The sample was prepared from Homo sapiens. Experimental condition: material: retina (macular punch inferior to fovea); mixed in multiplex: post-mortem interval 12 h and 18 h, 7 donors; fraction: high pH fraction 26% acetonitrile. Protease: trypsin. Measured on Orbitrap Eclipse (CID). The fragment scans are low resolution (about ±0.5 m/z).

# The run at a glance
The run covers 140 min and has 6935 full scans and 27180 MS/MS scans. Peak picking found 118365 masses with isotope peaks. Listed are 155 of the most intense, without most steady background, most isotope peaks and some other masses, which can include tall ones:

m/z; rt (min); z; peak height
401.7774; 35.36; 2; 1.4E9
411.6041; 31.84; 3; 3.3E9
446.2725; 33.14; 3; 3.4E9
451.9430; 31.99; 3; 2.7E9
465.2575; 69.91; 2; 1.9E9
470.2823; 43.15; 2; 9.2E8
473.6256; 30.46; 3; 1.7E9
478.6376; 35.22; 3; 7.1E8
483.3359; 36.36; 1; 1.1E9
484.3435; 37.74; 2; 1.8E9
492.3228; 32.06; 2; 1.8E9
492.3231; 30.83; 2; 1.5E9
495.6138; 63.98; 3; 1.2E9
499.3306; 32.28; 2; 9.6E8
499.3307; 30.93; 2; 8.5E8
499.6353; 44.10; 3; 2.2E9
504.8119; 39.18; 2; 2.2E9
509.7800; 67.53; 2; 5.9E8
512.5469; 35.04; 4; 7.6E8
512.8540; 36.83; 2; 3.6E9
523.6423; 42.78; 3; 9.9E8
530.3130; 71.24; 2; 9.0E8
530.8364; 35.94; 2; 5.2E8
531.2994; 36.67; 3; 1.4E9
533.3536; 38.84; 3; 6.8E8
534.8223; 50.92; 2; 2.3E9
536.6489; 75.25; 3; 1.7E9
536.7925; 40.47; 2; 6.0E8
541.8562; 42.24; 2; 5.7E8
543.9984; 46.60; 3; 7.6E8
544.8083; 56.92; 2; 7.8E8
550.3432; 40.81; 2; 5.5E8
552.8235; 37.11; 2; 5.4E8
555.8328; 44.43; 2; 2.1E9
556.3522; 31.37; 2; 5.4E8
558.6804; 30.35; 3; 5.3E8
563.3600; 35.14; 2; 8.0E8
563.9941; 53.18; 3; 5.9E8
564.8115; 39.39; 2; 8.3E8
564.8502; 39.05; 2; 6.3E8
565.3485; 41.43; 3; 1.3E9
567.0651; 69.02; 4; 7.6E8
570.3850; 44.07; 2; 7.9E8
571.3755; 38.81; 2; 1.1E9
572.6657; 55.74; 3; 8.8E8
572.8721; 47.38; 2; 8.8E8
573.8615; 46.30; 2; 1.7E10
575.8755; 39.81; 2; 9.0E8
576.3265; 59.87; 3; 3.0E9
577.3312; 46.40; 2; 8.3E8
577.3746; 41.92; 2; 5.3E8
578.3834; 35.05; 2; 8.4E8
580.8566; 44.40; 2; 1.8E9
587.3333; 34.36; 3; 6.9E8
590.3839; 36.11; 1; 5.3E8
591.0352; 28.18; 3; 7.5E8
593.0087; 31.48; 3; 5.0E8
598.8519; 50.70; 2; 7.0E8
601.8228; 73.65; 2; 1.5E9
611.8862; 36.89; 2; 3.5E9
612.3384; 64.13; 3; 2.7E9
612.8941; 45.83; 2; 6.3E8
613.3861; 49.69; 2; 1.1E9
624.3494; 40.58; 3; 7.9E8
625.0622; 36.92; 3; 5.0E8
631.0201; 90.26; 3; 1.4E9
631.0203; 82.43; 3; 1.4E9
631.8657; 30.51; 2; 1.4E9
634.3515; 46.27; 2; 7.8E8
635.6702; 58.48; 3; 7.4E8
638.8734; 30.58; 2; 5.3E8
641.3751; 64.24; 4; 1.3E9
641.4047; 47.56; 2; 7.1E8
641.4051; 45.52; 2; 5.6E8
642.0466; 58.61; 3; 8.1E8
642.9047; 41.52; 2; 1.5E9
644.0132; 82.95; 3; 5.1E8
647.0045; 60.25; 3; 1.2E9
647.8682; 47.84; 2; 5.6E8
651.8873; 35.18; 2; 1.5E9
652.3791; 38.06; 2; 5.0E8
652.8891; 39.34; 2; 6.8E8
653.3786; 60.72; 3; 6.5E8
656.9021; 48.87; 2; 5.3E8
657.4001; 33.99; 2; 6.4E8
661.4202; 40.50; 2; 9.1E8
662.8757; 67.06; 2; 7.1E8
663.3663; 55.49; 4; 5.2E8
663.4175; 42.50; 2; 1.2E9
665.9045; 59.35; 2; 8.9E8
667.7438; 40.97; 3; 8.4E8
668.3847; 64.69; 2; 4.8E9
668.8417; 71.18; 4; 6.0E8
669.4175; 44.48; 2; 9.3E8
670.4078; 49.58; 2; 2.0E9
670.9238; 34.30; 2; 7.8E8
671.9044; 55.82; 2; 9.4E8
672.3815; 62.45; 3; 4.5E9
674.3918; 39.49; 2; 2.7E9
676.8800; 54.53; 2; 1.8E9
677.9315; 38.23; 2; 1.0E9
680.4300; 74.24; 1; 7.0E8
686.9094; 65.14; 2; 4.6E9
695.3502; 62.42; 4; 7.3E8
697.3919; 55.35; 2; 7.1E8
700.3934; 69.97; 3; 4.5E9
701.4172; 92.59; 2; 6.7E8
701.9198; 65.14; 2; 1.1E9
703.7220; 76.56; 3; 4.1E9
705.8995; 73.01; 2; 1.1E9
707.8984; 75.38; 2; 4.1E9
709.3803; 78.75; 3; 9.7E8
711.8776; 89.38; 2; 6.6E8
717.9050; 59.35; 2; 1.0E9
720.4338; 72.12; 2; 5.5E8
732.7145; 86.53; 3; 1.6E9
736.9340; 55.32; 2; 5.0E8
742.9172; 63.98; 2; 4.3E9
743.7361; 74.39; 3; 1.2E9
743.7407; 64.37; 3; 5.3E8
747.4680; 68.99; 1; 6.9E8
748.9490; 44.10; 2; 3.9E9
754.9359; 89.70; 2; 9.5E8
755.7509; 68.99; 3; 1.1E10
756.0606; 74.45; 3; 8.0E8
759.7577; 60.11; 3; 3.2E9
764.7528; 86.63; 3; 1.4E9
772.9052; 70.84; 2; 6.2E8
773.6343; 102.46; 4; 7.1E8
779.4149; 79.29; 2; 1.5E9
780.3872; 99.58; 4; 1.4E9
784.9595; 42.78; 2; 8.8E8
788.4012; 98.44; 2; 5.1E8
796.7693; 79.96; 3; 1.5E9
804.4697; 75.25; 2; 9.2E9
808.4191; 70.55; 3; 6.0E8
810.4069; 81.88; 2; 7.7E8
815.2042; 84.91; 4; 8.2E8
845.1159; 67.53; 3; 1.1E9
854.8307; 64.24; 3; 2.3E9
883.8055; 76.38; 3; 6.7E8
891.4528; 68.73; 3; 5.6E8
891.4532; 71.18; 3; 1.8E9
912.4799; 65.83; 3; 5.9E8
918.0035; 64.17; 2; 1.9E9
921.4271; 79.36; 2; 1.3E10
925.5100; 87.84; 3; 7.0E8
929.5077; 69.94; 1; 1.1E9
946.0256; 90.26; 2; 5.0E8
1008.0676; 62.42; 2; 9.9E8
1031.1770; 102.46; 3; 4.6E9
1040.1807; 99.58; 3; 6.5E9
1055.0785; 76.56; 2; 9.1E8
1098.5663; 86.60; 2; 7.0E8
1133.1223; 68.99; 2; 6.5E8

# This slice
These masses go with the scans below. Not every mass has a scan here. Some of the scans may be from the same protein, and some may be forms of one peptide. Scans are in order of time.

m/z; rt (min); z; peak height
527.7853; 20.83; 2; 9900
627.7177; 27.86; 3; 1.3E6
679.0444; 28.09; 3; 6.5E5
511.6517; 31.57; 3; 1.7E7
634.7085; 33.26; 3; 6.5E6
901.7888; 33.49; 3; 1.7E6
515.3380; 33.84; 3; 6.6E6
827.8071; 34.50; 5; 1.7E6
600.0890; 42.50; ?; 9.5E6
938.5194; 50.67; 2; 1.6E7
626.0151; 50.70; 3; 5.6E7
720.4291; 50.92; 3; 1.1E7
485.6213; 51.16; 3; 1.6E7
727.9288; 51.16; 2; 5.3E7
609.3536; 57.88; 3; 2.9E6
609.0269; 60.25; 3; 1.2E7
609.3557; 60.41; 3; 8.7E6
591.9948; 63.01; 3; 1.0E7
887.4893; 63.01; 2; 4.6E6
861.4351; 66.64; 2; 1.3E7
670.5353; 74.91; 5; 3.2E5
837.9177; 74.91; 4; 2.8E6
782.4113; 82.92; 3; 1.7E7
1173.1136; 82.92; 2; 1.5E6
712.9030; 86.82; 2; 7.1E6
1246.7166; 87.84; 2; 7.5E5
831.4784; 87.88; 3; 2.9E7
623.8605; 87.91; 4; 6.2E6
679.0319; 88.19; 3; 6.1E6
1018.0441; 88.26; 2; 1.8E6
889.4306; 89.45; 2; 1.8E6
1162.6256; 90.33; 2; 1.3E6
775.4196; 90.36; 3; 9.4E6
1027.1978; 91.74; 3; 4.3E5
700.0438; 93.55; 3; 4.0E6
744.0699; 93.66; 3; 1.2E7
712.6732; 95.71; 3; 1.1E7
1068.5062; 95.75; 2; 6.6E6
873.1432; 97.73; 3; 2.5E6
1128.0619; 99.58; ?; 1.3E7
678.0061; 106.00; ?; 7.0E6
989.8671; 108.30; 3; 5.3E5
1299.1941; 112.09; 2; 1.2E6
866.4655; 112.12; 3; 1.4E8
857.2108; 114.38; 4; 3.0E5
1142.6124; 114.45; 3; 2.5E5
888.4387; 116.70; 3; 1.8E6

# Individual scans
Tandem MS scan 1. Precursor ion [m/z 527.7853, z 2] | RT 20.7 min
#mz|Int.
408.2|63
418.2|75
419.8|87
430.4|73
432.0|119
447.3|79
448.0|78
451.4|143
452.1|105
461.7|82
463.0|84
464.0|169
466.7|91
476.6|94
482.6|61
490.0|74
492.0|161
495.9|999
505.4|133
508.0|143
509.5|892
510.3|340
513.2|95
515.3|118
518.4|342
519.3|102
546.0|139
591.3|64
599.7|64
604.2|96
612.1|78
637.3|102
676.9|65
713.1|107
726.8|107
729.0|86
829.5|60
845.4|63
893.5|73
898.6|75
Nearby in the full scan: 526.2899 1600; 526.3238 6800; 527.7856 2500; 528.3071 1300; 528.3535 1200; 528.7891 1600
Assigned peaks: no assignments
Proposed peptide: no confident match

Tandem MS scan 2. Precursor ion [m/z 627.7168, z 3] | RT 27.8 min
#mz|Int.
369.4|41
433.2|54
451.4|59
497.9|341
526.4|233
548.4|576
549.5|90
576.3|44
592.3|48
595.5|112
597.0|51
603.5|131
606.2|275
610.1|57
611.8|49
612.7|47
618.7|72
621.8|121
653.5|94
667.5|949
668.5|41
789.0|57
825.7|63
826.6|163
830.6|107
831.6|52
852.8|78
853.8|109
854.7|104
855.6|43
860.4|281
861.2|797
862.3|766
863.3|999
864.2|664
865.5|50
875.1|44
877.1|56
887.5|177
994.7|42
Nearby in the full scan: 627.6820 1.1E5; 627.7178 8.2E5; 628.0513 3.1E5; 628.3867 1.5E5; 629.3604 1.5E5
Assigned peaks: y1 (451.4); y2 (548.4); y5 (830.6); y6 (887.5); b1^2 (369.4); b2 (865.5); b3 (994.7); b3^2 (497.9); b4^2 (526.4); b6^2 (603.5); b7^2 (667.5); precursor-18^3 (621.8); y2 isotope (549.5); y5 isotope (831.6)
Proposed peptide: [+304.2071]-K[+304.2071]QEGPGQPK[+304.2071], 99%

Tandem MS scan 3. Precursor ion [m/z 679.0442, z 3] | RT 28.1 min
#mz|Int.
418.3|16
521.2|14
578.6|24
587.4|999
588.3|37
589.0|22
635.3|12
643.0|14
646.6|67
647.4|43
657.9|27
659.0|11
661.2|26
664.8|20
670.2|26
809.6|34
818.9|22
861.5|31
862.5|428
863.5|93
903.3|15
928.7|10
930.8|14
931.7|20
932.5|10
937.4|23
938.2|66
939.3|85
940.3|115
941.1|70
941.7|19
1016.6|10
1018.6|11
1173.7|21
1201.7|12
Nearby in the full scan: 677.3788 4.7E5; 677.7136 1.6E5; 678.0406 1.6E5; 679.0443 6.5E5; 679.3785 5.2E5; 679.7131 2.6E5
Assigned peaks: y8 (1173.7); y8^2 (587.4); y13^2 (809.6); b6 (862.5); b8 (1016.6); b11^2 (657.9); b6 isotope (863.5)
Proposed peptide: [+304.2071]-LSGQGDPGSNPNK[+304.2071]R, 90%

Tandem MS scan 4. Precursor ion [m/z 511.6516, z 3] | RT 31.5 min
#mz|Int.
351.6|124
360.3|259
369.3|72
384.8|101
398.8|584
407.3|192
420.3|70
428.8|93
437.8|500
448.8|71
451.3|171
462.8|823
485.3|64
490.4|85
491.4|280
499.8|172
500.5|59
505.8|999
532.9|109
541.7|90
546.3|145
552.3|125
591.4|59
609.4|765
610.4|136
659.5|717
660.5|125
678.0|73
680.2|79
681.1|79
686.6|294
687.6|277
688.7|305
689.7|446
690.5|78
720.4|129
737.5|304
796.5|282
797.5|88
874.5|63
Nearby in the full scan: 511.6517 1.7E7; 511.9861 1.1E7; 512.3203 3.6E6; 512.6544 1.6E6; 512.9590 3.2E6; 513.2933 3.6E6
Assigned peaks: y1 (451.3); b2 (546.3); y6-18^2 (485.3); b7-18^2 (532.9); b5-18^2 or y5-18^2 (428.8); y5^2 or b5^2 (437.8); b7^2 or y7-18^2 (541.7); y3 or b3 (659.5); precursor-18^3 (505.8)
Proposed peptide: [+304.2071]-QLLQSAHK[+304.2071], 50% / [+304.2071]-RPTPPASAK[+304.2071], 25%
The fragments do not clearly separate these candidates.

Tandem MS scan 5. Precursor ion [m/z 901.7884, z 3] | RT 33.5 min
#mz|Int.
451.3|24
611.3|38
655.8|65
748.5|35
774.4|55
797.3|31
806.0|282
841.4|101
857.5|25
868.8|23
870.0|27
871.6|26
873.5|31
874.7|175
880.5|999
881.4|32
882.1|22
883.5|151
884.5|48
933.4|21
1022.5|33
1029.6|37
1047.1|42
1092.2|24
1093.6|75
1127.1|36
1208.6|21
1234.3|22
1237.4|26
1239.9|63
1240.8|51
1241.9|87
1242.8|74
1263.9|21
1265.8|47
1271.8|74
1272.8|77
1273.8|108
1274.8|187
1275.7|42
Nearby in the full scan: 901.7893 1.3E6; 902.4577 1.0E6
Assigned peaks: y1 (451.3); y2 (611.3); y3 (774.4); y5 (1022.5); y6 (1093.6); y7 (1208.6); y13^2 (1092.2); b8^2 (748.5); b9^2 (806.0); b10^2 (841.4); b13^2 (1047.1); b14^2 (1127.1)
Proposed peptide: [+304.2071]-SENK[+304.2071]NEGQDATM[+15.9949]YC[+57.0215]K[+304.2071], 99%

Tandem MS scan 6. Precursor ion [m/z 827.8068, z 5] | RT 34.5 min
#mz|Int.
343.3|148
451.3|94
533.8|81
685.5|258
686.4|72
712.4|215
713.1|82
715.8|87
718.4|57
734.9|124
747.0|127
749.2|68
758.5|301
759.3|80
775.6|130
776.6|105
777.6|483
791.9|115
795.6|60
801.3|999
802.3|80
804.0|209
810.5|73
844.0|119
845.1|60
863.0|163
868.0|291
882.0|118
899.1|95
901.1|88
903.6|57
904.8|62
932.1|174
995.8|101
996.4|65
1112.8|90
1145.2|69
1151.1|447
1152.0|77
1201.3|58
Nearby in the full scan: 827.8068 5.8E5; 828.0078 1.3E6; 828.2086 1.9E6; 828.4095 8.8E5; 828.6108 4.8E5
Assigned peaks: y1 (451.3); y3 (685.5); y3^2 (343.3); y10^2 (718.4); y11^2 (747.0); y12^2 (775.6); y13^2 (804.0); y15^2 (868.0); y16^2 (903.6); y17^2 (932.1); y19^2 (995.8); y29^3 (904.8); b4^2 (533.8); b8^2 (712.4); b20^3 (758.5); b21^3 (777.6); b22^2 (1201.3); b22^3 (801.3); b24^3 (844.0); b25^3 (863.0); b26^3 (882.0); b27^3 (901.1); b33^3 (1112.8); b34^3 (1151.1); b19^3 or y23-17^3 (734.9); y3 isotope (686.4)
Proposed peptide: [+304.2071]-LK[+304.2071]TDNAGDQHGGGGGGGGGAGAAGGGGGGENYDDPHK[+304.2071], 90%

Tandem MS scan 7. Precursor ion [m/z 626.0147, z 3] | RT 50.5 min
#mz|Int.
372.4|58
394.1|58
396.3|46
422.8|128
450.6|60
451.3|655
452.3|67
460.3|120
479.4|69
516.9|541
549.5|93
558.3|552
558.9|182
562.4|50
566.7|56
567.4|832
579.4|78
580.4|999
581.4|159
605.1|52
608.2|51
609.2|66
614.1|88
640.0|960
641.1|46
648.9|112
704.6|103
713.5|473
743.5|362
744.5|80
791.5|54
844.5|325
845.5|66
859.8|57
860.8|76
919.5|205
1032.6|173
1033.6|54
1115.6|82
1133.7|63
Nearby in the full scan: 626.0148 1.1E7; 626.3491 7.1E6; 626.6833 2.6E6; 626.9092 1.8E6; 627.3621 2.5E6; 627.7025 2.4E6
Assigned peaks: y1 (451.3); y2 (580.4); y3 (743.5); y3^2 (372.4); y4 (844.5); y4^2 (422.8); y5^2 (479.4); b5 (791.5); b5^2 (396.3); b6 (919.5); b6^2 (460.3); b7 (1032.6); b7^2 (516.9); b8 (1133.7); b8^2 (567.4); b9^2 (648.9); b10^2 (713.5); y2-18 (562.4); b8-18 (1115.6); b8-18^2 (558.3); b9-18^2 (640.0); b10-18^2 or b4 (704.6); y1 isotope (452.3); y2 isotope (581.4); y3 isotope (744.5); y4 isotope (845.5); b7 isotope (1033.6)
Proposed peptide: [+304.2071]-LNDGSQITYEK[+304.2071], 99%

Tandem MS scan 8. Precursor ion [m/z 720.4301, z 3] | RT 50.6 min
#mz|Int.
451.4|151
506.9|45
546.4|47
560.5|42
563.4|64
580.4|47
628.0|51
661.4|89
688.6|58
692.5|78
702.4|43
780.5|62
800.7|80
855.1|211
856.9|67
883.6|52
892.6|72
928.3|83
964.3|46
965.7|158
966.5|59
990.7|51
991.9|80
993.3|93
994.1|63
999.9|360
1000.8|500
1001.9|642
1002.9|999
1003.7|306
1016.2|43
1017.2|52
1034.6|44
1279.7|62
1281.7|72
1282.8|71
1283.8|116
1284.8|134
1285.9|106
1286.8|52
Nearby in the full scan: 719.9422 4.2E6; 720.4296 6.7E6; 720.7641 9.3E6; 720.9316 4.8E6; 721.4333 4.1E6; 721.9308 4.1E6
Assigned peaks: y1 (451.4); y2 (883.6); y3^2 (506.9); y4^2 (563.4); y5^2 (628.0); y6^2 (692.5); y8^2 (800.7); y9^2 (856.9); y10^2 (892.6); b3 (560.5); b7 (1034.6); b10^2 (855.1)
Proposed peptide: [+304.2071]-AALSEEELEK[+304.2071]K[+304.2071], 90%

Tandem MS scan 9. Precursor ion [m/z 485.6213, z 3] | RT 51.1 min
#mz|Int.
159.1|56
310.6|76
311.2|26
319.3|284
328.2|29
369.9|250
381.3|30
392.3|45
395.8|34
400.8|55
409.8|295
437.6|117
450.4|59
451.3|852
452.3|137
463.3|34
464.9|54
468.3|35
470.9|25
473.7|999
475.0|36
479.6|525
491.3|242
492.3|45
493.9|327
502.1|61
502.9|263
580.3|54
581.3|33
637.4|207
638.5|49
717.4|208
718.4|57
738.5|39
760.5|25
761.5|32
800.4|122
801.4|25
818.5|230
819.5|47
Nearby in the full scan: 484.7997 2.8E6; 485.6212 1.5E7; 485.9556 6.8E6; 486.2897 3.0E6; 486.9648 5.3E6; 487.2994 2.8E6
Assigned peaks: y1 (451.3); y2 (637.4); y2^2 (319.3); y3 (738.5); y3^2 (369.9); b1 (392.3); b2 (491.3); b4 (717.4); b5 (818.5); b5^2 (409.8); b6^2 (502.9); y5-18^2 (473.7); b5-18 (800.4); b5-18^2 (400.8); b6-18^2 (493.9); a2 (463.3); precursor-18^3 (479.6); W immonium (159.1); y1 isotope (452.3); b2 isotope (492.3); y2 isotope (638.5); b4 isotope (718.4); b5-18 isotope (801.4); b5 isotope (819.5)
Proposed peptide: [+304.2071]-SVPETWK[+304.2071], 98%

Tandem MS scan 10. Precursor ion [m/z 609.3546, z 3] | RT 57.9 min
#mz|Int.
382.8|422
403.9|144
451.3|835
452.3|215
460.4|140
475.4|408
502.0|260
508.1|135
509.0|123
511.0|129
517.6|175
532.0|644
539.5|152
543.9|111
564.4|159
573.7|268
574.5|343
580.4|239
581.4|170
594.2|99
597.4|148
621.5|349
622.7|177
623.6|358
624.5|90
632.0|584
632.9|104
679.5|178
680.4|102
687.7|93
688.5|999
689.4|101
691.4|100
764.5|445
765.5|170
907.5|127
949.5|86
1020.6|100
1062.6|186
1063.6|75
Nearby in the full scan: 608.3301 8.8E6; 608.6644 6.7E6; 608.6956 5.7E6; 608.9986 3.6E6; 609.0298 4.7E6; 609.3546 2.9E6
Assigned peaks: y1 (451.3); y2 (564.4); y3 (621.5); y6^2 (460.4); b4 (691.4); b6 (907.5); b8^2 (539.5); b10^2 (632.0); b11^2 (688.5); b11-18^2 (679.5); y5^2 or b5^2 (403.9); b7-18^2 or y7-18^2 (502.0); y7^2 or b7^2 (511.0); b7 or y7 (1020.6); y1 isotope (452.3)
Proposed peptide: [+304.2071]-GSLEN[+0.9840]TLGQGLK[+304.2071], 95%

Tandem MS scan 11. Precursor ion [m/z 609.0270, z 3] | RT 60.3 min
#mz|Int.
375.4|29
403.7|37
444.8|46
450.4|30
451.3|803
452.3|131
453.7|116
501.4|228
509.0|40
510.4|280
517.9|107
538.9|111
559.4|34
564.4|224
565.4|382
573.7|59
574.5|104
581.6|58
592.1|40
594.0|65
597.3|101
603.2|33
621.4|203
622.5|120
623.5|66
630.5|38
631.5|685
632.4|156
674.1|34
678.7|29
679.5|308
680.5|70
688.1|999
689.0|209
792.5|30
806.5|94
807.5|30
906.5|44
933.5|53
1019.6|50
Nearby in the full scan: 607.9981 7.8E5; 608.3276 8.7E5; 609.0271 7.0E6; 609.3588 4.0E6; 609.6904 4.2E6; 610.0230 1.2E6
Compared with scan 10, this peptide measures about 0.98 Da lighter. Recurring here: that scan's b10^2, b11^2, y1, y2 and y3.
Assigned peaks: y1 (451.3); y2 (564.4); y3 (621.4); y4^2 (375.4); y5 (806.5); b6 (906.5); b6^2 (453.7); b7 (1019.6); b7^2 (510.4); b8^2 (538.9); b10^2 (631.5); b11^2 (688.1); b6-18^2 (444.8); b7-18^2 (501.4); y1 isotope (452.3); y5 isotope (807.5)
Proposed peptide: [+304.2071]-GSLENTLGQGLK[+304.2071], 99%

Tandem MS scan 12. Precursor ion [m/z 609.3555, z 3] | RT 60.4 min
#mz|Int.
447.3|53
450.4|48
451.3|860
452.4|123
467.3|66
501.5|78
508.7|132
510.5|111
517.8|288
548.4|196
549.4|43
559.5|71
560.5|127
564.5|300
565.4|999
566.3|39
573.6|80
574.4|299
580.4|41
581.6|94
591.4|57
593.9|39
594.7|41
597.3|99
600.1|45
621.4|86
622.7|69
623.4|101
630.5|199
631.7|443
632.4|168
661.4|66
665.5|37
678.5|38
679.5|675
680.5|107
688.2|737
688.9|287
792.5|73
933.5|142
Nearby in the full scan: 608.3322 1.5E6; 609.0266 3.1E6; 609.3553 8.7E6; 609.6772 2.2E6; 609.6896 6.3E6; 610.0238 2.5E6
The same precursor as scan 10, but 2 min later. Recurring here: that scan's b10^2, b11^2, y1, y2 and y3.
Assigned peaks: y1 (451.3); y2 (564.5); y3 (621.4); b10^2 (631.7); b11^2 (688.2); b11-18^2 (679.5); y1 isotope (452.4)
Proposed peptide: [+304.2071]-GSLEN[+0.9840]TLGQGLK[+304.2071], 50% / [+304.2071]-GSLENTLGQ[+0.9840]GLK[+304.2071], 10%
Positional isomers that this scan does not fully resolve.

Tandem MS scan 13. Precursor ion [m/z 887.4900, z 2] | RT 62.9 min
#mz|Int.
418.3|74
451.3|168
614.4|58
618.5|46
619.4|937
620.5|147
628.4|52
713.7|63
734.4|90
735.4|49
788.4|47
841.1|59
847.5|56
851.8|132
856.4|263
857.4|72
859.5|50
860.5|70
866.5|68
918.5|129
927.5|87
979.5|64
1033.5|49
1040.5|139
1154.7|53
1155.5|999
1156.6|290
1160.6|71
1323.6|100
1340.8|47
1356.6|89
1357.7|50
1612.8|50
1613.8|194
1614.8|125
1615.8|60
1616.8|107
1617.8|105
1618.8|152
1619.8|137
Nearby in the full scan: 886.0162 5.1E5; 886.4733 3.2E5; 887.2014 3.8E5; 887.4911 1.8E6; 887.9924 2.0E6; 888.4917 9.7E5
Assigned peaks: y1 (451.3); y3 (619.4); y4 (734.4); y5 (847.5); y6 (918.5); y7 (1033.5); y9 (1356.6); b1 (418.3); b4 (856.4); b5 (927.5); b6 (1040.5); b7 (1155.5); b9 (1323.6); y3 isotope (620.5); y4 isotope (735.4); b4 isotope (857.4); b7 isotope (1156.6); y9 isotope (1357.7)
Proposed peptide: [+304.2071]-IC[+57.0215]YDALDPAK[+304.2071], 99%

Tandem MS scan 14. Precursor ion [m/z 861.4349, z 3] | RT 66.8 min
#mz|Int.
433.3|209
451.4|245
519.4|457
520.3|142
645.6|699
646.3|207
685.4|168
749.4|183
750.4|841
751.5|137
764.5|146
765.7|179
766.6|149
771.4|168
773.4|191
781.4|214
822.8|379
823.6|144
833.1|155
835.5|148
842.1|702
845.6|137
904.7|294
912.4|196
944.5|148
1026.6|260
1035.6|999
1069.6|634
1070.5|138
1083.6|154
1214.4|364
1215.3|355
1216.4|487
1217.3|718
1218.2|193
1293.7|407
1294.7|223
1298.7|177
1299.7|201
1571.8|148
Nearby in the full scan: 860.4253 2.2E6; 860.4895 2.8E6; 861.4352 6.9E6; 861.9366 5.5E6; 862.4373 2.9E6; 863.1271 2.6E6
Assigned peaks: no assignments
Proposed peptide: unassigned

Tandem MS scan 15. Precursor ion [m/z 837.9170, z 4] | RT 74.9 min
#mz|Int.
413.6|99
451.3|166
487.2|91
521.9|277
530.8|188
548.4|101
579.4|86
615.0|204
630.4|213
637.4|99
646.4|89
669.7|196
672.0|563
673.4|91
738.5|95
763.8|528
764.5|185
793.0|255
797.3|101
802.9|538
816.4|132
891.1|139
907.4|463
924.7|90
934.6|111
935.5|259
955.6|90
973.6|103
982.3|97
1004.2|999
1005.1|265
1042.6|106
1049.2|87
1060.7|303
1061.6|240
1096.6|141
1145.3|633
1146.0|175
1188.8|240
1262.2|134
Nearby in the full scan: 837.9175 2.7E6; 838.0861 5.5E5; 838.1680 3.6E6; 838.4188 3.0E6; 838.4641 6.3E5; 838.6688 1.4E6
Assigned peaks: y1 (451.3); y3 (637.4); y10^2 (738.5); y13^2 (891.1); y15^2 (1004.2); y15^3 (669.7); y17^2 (1096.6); y18^2 (1145.3); y18^3 (763.8); y19^2 (1188.8); y19^3 (793.0); y20^2 (1262.2); y22^3 (907.4); b3 (630.4); b6 (973.6); b7^2 (530.8); b8^2 (579.4); b9^2 (615.0); b10^2 (672.0); b7-18 (1042.6); y14^2 or b6-18 (955.6); b7 or y16^2 (1060.7)
Proposed peptide: [+304.2071]-HTSPVFSPANPESSMEDC[+57.0215]LAHLGEK[+304.2071], 99%

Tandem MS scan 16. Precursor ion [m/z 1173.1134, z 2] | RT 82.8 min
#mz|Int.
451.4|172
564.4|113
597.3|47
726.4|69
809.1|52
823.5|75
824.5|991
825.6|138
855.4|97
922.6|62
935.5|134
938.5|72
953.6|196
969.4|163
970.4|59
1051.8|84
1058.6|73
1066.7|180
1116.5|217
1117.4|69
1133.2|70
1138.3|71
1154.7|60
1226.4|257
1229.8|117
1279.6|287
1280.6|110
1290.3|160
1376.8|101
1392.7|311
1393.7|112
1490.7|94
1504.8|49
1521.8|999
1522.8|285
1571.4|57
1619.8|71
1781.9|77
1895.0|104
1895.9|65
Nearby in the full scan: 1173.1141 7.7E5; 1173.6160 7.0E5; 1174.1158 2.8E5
Assigned peaks: y1 (451.4); y2 (564.4); y4 (824.5); y5 (953.6); y6 (1066.7); y7 (1229.8); y8 (1376.8); y9 (1490.7); y10 (1619.8); b2 (597.3); b3 (726.4); b4 (855.4); b5 (969.4); b6 (1116.5); b7 (1279.6); b8 (1392.7); b9 (1521.8); b11 (1781.9); b12 (1895.0); y5-18 (935.5); b9-17 (1504.8); y4 isotope (825.6); b5 isotope (970.4); b6 isotope (1117.4); b7 isotope (1280.6); b8 isotope (1393.7); b9 isotope (1522.8); b12 isotope (1895.9)
Proposed peptide: [+304.2071]-YEEENFYLEPYLK[+304.2071], 99%

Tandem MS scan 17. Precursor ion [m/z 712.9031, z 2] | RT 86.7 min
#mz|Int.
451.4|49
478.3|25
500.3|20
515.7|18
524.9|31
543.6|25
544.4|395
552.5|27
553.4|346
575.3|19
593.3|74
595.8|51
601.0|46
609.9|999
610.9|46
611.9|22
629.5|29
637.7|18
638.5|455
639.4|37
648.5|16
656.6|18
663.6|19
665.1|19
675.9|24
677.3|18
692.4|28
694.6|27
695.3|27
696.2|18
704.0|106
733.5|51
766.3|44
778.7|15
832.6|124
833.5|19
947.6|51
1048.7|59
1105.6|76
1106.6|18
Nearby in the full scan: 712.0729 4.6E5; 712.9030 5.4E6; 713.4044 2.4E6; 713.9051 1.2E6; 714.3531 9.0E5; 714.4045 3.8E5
Assigned peaks: no assignments
Proposed peptide: unknown

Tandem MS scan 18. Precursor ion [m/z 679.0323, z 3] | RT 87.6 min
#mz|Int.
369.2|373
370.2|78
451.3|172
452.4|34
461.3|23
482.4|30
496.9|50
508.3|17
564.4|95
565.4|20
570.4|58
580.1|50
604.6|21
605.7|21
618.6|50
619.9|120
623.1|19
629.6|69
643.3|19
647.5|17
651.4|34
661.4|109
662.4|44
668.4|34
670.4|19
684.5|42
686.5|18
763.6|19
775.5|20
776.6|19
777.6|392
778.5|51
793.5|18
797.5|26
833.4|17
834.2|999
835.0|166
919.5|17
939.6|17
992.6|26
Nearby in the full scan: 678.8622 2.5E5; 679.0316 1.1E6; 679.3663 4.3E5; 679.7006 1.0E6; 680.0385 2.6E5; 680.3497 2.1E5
Assigned peaks: y3 (369.2); y4 (482.4); y5 (668.4); y6 (797.5); b7 (992.6); b7^2 (496.9); b8^2 (570.4); b9^2 (619.9); b10^2 (684.5); b11^2 (777.6); b12^2 (834.2); y5-17 (651.4); y3 isotope (370.2)
Proposed peptide: [+304.2071]-DVSDTVAFVEWIPPR, 90%

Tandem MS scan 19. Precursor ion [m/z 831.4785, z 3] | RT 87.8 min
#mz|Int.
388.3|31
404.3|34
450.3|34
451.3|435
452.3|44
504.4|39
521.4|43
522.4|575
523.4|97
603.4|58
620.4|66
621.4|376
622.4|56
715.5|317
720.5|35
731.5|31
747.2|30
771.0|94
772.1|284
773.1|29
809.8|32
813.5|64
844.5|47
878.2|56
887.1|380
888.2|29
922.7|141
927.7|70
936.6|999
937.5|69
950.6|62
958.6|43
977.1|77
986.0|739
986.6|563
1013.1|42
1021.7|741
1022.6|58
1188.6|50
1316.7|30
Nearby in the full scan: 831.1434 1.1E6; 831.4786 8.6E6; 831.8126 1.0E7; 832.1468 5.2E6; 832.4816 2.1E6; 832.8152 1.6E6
Assigned peaks: y1 (451.3); y2 (522.4); y3 (621.4); y4 (720.5); y6 (950.6); b1 (404.3); b4 (731.5); b5 (844.5); b6 (958.6); b8 (1188.6); b9 (1316.7); b10^2 (715.5); b11^2 (772.1); b13^2 (887.1); b14^2 (936.6); b15^2 (986.0); b16^2 (1021.7); b13-18^2 (878.2); b15-18^2 (977.1); y1 isotope (452.3); y2 isotope (523.4); y3 isotope (622.4)
Proposed peptide: [+304.2071]-VQAQLNTEQLLDDVVAK[+304.2071], 99%

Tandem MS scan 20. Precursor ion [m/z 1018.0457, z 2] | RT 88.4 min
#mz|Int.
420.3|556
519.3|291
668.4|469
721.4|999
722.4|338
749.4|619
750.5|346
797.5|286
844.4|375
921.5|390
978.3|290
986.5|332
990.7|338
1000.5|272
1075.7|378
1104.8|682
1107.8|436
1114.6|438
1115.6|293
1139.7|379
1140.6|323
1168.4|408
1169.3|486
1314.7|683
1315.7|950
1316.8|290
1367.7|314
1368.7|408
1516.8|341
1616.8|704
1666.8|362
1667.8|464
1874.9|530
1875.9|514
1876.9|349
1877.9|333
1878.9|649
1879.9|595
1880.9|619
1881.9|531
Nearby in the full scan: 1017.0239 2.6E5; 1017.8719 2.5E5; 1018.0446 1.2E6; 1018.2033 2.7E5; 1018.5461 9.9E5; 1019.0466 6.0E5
Assigned peaks: y5 (668.4); y6 (797.5); y9 (1114.6); y11 (1314.7); y13 (1516.8); b1 (420.3); b2 (519.3); b4 (721.4); b6 (921.5); b8 (1139.7); b10 (1367.7); b12 (1666.8); b4 isotope (722.4); y9 isotope (1115.6); b8 isotope (1140.6); b12 isotope (1667.8)
Proposed peptide: [+304.2071]-DVSDTVAFVEWIPPR, 99%

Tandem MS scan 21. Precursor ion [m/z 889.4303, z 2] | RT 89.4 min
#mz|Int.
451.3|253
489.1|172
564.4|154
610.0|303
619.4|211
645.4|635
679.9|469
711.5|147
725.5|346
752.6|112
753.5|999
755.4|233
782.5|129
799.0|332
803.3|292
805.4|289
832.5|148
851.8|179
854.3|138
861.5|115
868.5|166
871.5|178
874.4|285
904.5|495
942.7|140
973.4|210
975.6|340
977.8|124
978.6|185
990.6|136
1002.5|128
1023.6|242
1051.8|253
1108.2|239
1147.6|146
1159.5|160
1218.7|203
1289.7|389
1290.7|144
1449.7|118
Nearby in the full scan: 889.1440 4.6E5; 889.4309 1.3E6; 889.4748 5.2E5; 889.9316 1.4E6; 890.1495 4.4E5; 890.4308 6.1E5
Assigned peaks: y3 (489.1); y7 (803.3); y8 (874.4); y9 (973.4); y10 (1159.5); b3 (619.4); b4 (805.4); b5 (904.5); b6 (975.6); b8 (1147.6); b9 (1218.7); b10 (1289.7); b11 (1449.7); b10 isotope (1290.7)
Proposed peptide: [+304.2071]-SNIWVAGDAAC[+57.0215]FY, 99%

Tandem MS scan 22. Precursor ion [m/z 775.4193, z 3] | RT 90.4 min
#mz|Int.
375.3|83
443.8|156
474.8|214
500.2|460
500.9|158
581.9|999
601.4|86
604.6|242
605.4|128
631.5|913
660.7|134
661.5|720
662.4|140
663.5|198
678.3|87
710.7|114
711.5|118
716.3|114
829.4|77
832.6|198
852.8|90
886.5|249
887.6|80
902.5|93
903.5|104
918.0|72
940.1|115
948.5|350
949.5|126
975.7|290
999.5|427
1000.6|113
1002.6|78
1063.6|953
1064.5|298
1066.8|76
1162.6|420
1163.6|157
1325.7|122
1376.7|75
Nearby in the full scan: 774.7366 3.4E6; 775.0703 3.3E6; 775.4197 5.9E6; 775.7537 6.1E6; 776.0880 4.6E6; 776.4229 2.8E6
Assigned peaks: y3 (375.3); y8 (948.5); y8^2 (474.8); y9 (1063.6); y10 (1162.6); y10^2 (581.9); y11 (1325.7); y11^2 (663.5); y15^2 (832.6); b3 (661.5); b5 (829.4); b6 (886.5); b6^2 (443.8); b7 (999.5); b7^2 (500.2); b9^2 (631.5); b10 (1376.7); b14^2 (940.1); b15^2 (975.7); b17-18^2 (1066.8); b3 isotope (662.4); b6 isotope (887.6); y8 isotope (949.5); b7 isotope (1000.6); y9 isotope (1064.5); y10 isotope (1163.6)
Proposed peptide: [+304.2071]-QDIPAGLYVDPYELASLR, 90%

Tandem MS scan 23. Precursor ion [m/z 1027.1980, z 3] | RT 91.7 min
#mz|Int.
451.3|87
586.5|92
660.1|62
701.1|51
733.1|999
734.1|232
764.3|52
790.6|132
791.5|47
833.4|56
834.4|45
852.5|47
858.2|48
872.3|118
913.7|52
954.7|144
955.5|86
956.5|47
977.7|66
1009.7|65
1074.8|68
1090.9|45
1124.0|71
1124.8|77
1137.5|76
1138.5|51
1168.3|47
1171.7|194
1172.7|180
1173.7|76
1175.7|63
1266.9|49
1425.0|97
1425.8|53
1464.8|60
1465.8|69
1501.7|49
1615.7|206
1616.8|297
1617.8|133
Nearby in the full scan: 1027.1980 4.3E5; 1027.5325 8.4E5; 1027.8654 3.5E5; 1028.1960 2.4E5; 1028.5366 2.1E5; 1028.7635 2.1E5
Assigned peaks: y1 (451.3); y7 (1171.7); y7^2 (586.5); y10 (1464.8); y10^2 (733.1); y11^2 (790.6); y12^2 (872.3); b4 (764.3); b7 (1137.5); b11 (1615.7); b14^2 (954.7); a5 (833.4); b7 isotope (1138.5); y7 isotope (1172.7)
Proposed peptide: [+304.2071]-SQEDPYLSIYDPPVPDFTIM[+15.9949]K[+304.2071], 90%

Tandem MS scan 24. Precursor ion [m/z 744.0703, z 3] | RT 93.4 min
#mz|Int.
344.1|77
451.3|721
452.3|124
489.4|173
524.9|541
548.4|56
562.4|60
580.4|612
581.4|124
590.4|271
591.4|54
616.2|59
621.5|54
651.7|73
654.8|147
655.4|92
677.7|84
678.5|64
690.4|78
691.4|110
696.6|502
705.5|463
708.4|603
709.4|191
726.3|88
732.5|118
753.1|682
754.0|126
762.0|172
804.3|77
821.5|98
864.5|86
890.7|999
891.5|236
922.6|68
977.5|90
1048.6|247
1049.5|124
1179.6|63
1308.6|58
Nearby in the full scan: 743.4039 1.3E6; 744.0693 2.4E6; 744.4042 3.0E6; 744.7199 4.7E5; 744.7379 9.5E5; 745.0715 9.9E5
Assigned peaks: y1 (451.3); y2 (580.4); y3 (708.4); y4 (821.5); y5 (922.6); b5 (864.5); b6 (977.5); b7 (1048.6); b7^2 (524.9); b8 (1179.6); b8^2 (590.4); b9 (1308.6); b9^2 (654.8); b10^2 (705.5); b11^2 (762.0); b13^2 (890.7); y2-18 (562.4); y3-18 (690.4); y3-17 (691.4); b10-18^2 (696.6); b11-18^2 (753.1); b6^2 or b2-18 (489.4); y1 isotope (452.3); y2 isotope (581.4); y3 isotope (709.4); b7 isotope (1049.5)
Proposed peptide: [+304.2071]-AMLDELAMETLQEK[+304.2071], 99%

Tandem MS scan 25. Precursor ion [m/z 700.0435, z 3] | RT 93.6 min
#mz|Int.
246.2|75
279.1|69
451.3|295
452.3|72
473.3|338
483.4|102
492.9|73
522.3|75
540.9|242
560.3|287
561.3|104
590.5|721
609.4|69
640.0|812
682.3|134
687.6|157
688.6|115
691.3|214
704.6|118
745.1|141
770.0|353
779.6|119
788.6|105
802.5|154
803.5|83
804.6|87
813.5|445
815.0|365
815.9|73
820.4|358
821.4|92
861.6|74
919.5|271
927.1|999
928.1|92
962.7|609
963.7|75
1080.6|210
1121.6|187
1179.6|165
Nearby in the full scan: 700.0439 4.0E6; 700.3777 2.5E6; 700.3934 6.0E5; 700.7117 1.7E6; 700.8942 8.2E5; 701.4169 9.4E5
Assigned peaks: y2 (246.2); y4 (473.3); y5 (560.3); y6 (691.3); y7 (820.4); y8 (919.5); b4 (687.6); b5 (802.5); b6^2 (483.4); b7 (1080.6); b7^2 (540.9); b8 (1179.6); b8^2 (590.5); b9^2 (640.0); b10^2 (704.6); b11^2 (770.0); b12^2 (813.5); b14^2 (927.1); b15^2 (962.7); y8-18^2 (451.3); b12-18^2 (804.6); b13-18^2 (861.6); y5 isotope (561.3); b5 isotope (803.5); y7 isotope (821.4)
Proposed peptide: [+304.2071]-LGLVDYDVVEMSNLAR, 99%

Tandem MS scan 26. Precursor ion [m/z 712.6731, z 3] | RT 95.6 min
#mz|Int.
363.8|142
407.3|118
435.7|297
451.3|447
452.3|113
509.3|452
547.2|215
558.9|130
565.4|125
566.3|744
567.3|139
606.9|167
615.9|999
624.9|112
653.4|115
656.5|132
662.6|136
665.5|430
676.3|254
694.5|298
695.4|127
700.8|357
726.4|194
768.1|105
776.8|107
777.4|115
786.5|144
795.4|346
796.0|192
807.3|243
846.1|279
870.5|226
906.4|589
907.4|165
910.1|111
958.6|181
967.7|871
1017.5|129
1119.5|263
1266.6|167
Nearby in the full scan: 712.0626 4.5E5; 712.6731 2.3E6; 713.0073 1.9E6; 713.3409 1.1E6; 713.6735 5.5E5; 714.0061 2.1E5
Assigned peaks: y1 (451.3); y2 (566.3); y3 (726.4); y3^2 (363.8); y4^2 (407.3); y5 (870.5); y5^2 (435.7); y6 (1017.5); y6^2 (509.3); y7^2 (558.9); y8^2 (615.9); y9^2 (665.5); y11^2 (795.4); y12^2 (846.1); y13^2 (910.1); y14^2 (967.7); b4 (547.2); b6 (807.3); b7 (906.4); b9 (1119.5); b10 (1266.6); b11^2 (662.6); y8-18^2 (606.9); y9-18^2 (656.5); y14-18^2 (958.6); b5-18 (676.3); b10-18^2 (624.9); b11-18^2 (653.4); y1 isotope (452.3); y2 isotope (567.3); b7 isotope (907.4)
Proposed peptide: [+42.0106]-C[+57.0215]DQTFLVNVFGSC[+57.0215]DK[+304.2071], 99%

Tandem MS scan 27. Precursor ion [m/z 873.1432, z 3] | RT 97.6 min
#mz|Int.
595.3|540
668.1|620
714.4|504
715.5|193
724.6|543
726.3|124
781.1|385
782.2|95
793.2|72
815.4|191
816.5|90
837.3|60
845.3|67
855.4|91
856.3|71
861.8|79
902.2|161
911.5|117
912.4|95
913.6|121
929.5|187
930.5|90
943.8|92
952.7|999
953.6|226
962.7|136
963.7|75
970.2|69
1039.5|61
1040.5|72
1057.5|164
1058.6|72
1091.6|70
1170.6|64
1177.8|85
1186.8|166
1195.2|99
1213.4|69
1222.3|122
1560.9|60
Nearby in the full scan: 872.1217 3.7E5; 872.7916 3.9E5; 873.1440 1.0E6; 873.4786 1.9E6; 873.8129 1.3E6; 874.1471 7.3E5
Assigned peaks: y6 (714.4); y7 (815.4); y8 (929.5); y9 (1057.5); y10 (1170.6); b6 (962.7); b7 (1091.6); b9^2 (668.1); b10^2 (724.6); b11 (1560.9); b11^2 (781.1); b12^2 (845.3); b13^2 (902.2); b14^2 (952.7); b18^2 (1186.8); b19^2 (1222.3); y8-18 (911.5); y9-18 (1039.5); y9-17 (1040.5); b14-18^2 (943.8); b18-18^2 (1177.8); y6 isotope (715.5); y7 isotope (816.5); y8 isotope (930.5); b6 isotope (963.7); y9 isotope (1058.6)
Proposed peptide: [+304.2071]-GIQFLVENELLQNTPEEIAR, 90%

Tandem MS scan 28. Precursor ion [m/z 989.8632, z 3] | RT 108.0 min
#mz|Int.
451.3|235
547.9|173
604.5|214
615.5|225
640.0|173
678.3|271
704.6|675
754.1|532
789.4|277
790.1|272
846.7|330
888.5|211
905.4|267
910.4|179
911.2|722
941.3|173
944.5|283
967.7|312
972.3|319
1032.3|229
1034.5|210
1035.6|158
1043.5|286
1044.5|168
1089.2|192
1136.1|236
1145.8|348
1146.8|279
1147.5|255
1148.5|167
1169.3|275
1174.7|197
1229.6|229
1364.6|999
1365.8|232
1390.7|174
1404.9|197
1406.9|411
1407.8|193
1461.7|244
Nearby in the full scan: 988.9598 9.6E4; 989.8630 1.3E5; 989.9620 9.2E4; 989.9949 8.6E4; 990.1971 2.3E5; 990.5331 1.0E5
Assigned peaks: y6 (678.3); y8 (905.4); y9 (1034.5); y10 (1147.5); y12 (1390.7); y13 (1461.7); b4^2 (547.9); b5^2 (604.5); b6^2 (640.0); b7^2 (704.6); b8^2 (754.1); b9^2 (789.4); b10^2 (846.7); b11^2 (911.2); b12^2 (967.7); b13^2 (1032.3); b14^2 (1089.2); b15^2 (1145.8); y8-17 (888.5); y9 isotope (1035.6); y10 isotope (1148.5)
Proposed peptide: [+304.2071]-LK[+304.2071]DEIAEVANEIENLGSTEER, 99%

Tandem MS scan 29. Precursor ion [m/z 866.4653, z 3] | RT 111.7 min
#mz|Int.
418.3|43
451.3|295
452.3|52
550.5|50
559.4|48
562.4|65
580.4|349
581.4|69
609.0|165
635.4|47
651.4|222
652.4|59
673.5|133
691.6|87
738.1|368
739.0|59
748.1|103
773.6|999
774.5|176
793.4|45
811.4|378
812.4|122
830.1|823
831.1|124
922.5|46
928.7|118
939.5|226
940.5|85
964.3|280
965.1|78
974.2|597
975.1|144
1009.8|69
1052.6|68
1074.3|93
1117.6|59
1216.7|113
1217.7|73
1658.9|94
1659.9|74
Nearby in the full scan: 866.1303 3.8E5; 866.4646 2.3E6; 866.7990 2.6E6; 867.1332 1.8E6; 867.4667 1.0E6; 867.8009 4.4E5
Assigned peaks: y1 (451.3); y2 (580.4); y3 (651.4); y4 (811.4); y5 (939.5); y6 (1052.6); y9^2 (691.6); b1 (418.3); b7 (1117.6); b7^2 (559.4); b8 (1216.7); b8^2 (609.0); b9^2 (673.5); b10^2 (738.1); b11^2 (773.6); b12 (1658.9); b12^2 (830.1); b14^2 (974.2); b15^2 (1009.8); b16^2 (1074.3); y4-18 (793.4); y5-17 (922.5); y1 isotope (452.3); y2 isotope (581.4); y3 isotope (652.4); y4 isotope (812.4); y5 isotope (940.5); b8 isotope (1217.7); b12 isotope (1659.9)
Proposed peptide: [+304.2071]-IC[+57.0215]PVETLVEEAIQC[+57.0215]AEK[+304.2071], 99%

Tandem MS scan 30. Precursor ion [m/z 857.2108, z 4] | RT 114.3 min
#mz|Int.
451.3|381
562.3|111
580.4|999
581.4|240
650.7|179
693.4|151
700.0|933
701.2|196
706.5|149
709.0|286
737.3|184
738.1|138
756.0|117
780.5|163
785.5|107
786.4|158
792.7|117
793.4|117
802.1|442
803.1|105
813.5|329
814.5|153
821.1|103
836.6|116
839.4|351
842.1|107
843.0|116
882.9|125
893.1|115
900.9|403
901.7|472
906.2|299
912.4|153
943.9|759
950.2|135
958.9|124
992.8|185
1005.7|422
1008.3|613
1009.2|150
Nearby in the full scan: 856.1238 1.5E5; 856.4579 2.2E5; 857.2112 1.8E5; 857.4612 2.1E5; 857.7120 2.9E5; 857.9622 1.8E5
Assigned peaks: y1 (451.3); y2 (580.4); y3 (693.4); y4 (780.5); y9^2 (706.5); y10^2 (756.0); y11^2 (813.5); y13^2 (912.4); y15^2 (1005.7); b13^2 (802.1); b15^2 (900.9); b17^2 (1008.3); y2-18 (562.3); y2 isotope (581.4)
Proposed peptide: [+304.2071]-VISAALLEDTVGEVVDVNEC[+57.0215]DLSIEK[+304.2071], 90%

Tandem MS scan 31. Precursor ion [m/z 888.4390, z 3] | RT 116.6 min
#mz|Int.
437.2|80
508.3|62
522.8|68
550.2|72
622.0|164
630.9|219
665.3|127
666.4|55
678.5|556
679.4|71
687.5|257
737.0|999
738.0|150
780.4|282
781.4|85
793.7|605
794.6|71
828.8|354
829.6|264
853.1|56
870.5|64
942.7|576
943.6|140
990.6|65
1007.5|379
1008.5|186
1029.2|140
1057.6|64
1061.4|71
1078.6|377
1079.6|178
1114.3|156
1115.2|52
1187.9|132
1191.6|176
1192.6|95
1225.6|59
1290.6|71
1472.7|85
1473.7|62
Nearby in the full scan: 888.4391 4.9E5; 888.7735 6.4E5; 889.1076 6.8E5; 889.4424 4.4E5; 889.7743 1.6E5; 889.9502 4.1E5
Assigned peaks: y4 (550.2); y5 (665.3); y6 (780.4); y8 (1007.5); y9 (1078.6); y10 (1191.6); y11 (1290.6); b6^2 (522.8); b8^2 (630.9); b9^2 (687.5); b10 (1472.7); b10^2 (737.0); b11^2 (793.7); b12^2 (828.8); b14^2 (942.7); b16^2 (1057.6); b17^2 (1114.3); b18^2 (1187.9); y9-17 (1061.4); y5 isotope (666.4); y6 isotope (781.4); y8 isotope (1008.5); y9 isotope (1079.6); y10 isotope (1192.6); b10 isotope (1473.7)
Proposed peptide: [+304.2071]-C[+57.0215]VFM[+15.9949]DADTLVLANIDDLFDR, 90%

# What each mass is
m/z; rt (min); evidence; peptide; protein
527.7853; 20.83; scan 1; no label; -
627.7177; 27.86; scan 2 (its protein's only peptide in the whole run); [+304.2071]-K[+304.2071]QEGPGQPK[+304.2071]; PRKRIP1 (rests on one peptide)
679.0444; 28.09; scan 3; [+304.2071]-LSGQGDPGSNPNK[+304.2071]R; HNRNPL
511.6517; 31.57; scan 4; [+304.2071]-QLLQSAHK[+304.2071] (uncertain); CIAPIN1, if the peptide is right
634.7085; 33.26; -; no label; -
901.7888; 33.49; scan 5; [+304.2071]-SENK[+304.2071]NEGQDATM[+15.9949]YC[+57.0215]K[+304.2071]; NPTN
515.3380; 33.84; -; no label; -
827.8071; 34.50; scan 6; [+304.2071]-LK[+304.2071]TDNAGDQHGGGGGGGGGAGAAGGGGGGENYDDPHK[+304.2071]; HNRNPL
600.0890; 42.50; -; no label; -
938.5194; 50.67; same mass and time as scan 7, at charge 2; [+304.2071]-LNDGSQITYEK[+304.2071]; AIFM1
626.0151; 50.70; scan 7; [+304.2071]-LNDGSQITYEK[+304.2071]; AIFM1
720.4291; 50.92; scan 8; [+304.2071]-AALSEEELEK[+304.2071]K[+304.2071]; EIF4G1
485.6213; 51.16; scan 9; [+304.2071]-SVPETWK[+304.2071]; PRPH2
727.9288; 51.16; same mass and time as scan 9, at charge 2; [+304.2071]-SVPETWK[+304.2071]; PRPH2
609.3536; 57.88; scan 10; [+304.2071]-GSLEN[+0.9840]TLGQGLK[+304.2071]; PRPH2
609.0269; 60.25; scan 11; [+304.2071]-GSLENTLGQGLK[+304.2071]; PRPH2
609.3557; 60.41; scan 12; [+304.2071]-GSLEN[+0.9840]TLGQGLK[+304.2071] (uncertain); PRPH2, if the peptide is right
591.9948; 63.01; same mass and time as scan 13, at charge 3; [+304.2071]-IC[+57.0215]YDALDPAK[+304.2071]; PRPH2
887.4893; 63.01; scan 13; [+304.2071]-IC[+57.0215]YDALDPAK[+304.2071]; PRPH2
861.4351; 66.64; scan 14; no label; -
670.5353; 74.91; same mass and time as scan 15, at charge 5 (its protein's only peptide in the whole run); [+304.2071]-HTSPVFSPANPESSMEDC[+57.0215]LAHLGEK[+304.2071]; BCL2L13 (rests on one peptide)
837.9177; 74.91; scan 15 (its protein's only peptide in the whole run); [+304.2071]-HTSPVFSPANPESSMEDC[+57.0215]LAHLGEK[+304.2071]; BCL2L13 (rests on one peptide)
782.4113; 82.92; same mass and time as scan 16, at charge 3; [+304.2071]-YEEENFYLEPYLK[+304.2071]; UQCRB
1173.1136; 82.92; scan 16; [+304.2071]-YEEENFYLEPYLK[+304.2071]; UQCRB
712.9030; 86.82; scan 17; no label; -
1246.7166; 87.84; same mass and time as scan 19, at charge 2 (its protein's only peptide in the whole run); [+304.2071]-VQAQLNTEQLLDDVVAK[+304.2071]; FYTTD1 (rests on one peptide)
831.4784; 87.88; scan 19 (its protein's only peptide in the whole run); [+304.2071]-VQAQLNTEQLLDDVVAK[+304.2071]; FYTTD1 (rests on one peptide)
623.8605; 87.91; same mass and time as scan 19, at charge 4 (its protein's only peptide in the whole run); [+304.2071]-VQAQLNTEQLLDDVVAK[+304.2071]; FYTTD1 (rests on one peptide)
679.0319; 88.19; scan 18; [+304.2071]-DVSDTVAFVEWIPPR; TNR
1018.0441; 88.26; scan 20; [+304.2071]-DVSDTVAFVEWIPPR; TNR
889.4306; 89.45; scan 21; [+304.2071]-SNIWVAGDAAC[+57.0215]FY; AIFM1
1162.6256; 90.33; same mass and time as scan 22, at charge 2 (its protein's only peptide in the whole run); [+304.2071]-QDIPAGLYVDPYELASLR; PIGX (rests on one peptide)
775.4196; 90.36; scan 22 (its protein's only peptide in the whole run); [+304.2071]-QDIPAGLYVDPYELASLR; PIGX (rests on one peptide)
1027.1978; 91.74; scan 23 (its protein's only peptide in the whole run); [+304.2071]-SQEDPYLSIYDPPVPDFTIM[+15.9949]K[+304.2071]; MPI (rests on one peptide)
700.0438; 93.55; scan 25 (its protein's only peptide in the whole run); [+304.2071]-LGLVDYDVVEMSNLAR; MOCS3 (rests on one peptide)
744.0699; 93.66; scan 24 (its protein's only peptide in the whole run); [+304.2071]-AMLDELAMETLQEK[+304.2071]; GRIPAP1 (rests on one peptide)
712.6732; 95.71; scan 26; [+42.0106]-C[+57.0215]DQTFLVNVFGSC[+57.0215]DK[+304.2071]; GNB5
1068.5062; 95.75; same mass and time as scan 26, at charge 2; [+42.0106]-C[+57.0215]DQTFLVNVFGSC[+57.0215]DK[+304.2071]; GNB5
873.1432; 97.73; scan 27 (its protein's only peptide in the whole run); [+304.2071]-GIQFLVENELLQNTPEEIAR; CYTH2 (rests on one peptide)
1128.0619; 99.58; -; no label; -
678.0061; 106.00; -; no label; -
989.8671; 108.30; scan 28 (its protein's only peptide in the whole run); [+304.2071]-LK[+304.2071]DEIAEVANEIENLGSTEER; CYTH1 (rests on one peptide)
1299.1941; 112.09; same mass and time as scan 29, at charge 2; [+304.2071]-IC[+57.0215]PVETLVEEAIQC[+57.0215]AEK[+304.2071]; ECHS1
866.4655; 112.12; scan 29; [+304.2071]-IC[+57.0215]PVETLVEEAIQC[+57.0215]AEK[+304.2071]; ECHS1
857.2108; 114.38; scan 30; [+304.2071]-VISAALLEDTVGEVVDVNEC[+57.0215]DLSIEK[+304.2071]; CAMSAP1
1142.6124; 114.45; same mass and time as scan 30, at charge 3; [+304.2071]-VISAALLEDTVGEVVDVNEC[+57.0215]DLSIEK[+304.2071]; CAMSAP1
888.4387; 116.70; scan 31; [+304.2071]-C[+57.0215]VFM[+15.9949]DADTLVLANIDDLFDR; GYG1

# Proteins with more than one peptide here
- Scans 3 and 6: 2 peptides of Heterogeneous nuclear ribonucleoprotein L (HNRNPL, P14866). These scans cover residues 61-97 and 290-303 of its 589 residues.
- Scans 7 and 21: 2 peptides of Apoptosis-inducing factor 1, mitochondrial (AIFM1, O95831). These scans cover residues 245-255 and 431-443 of its 613 residues.
- Scans 9, 10, 11 and 13: 3 peptides of Peripherin-2 (PRPH2, P23942). These scans cover residues 81-90, 124-135 and 311-317 of its 346 residues. Scan 12 may belong here too.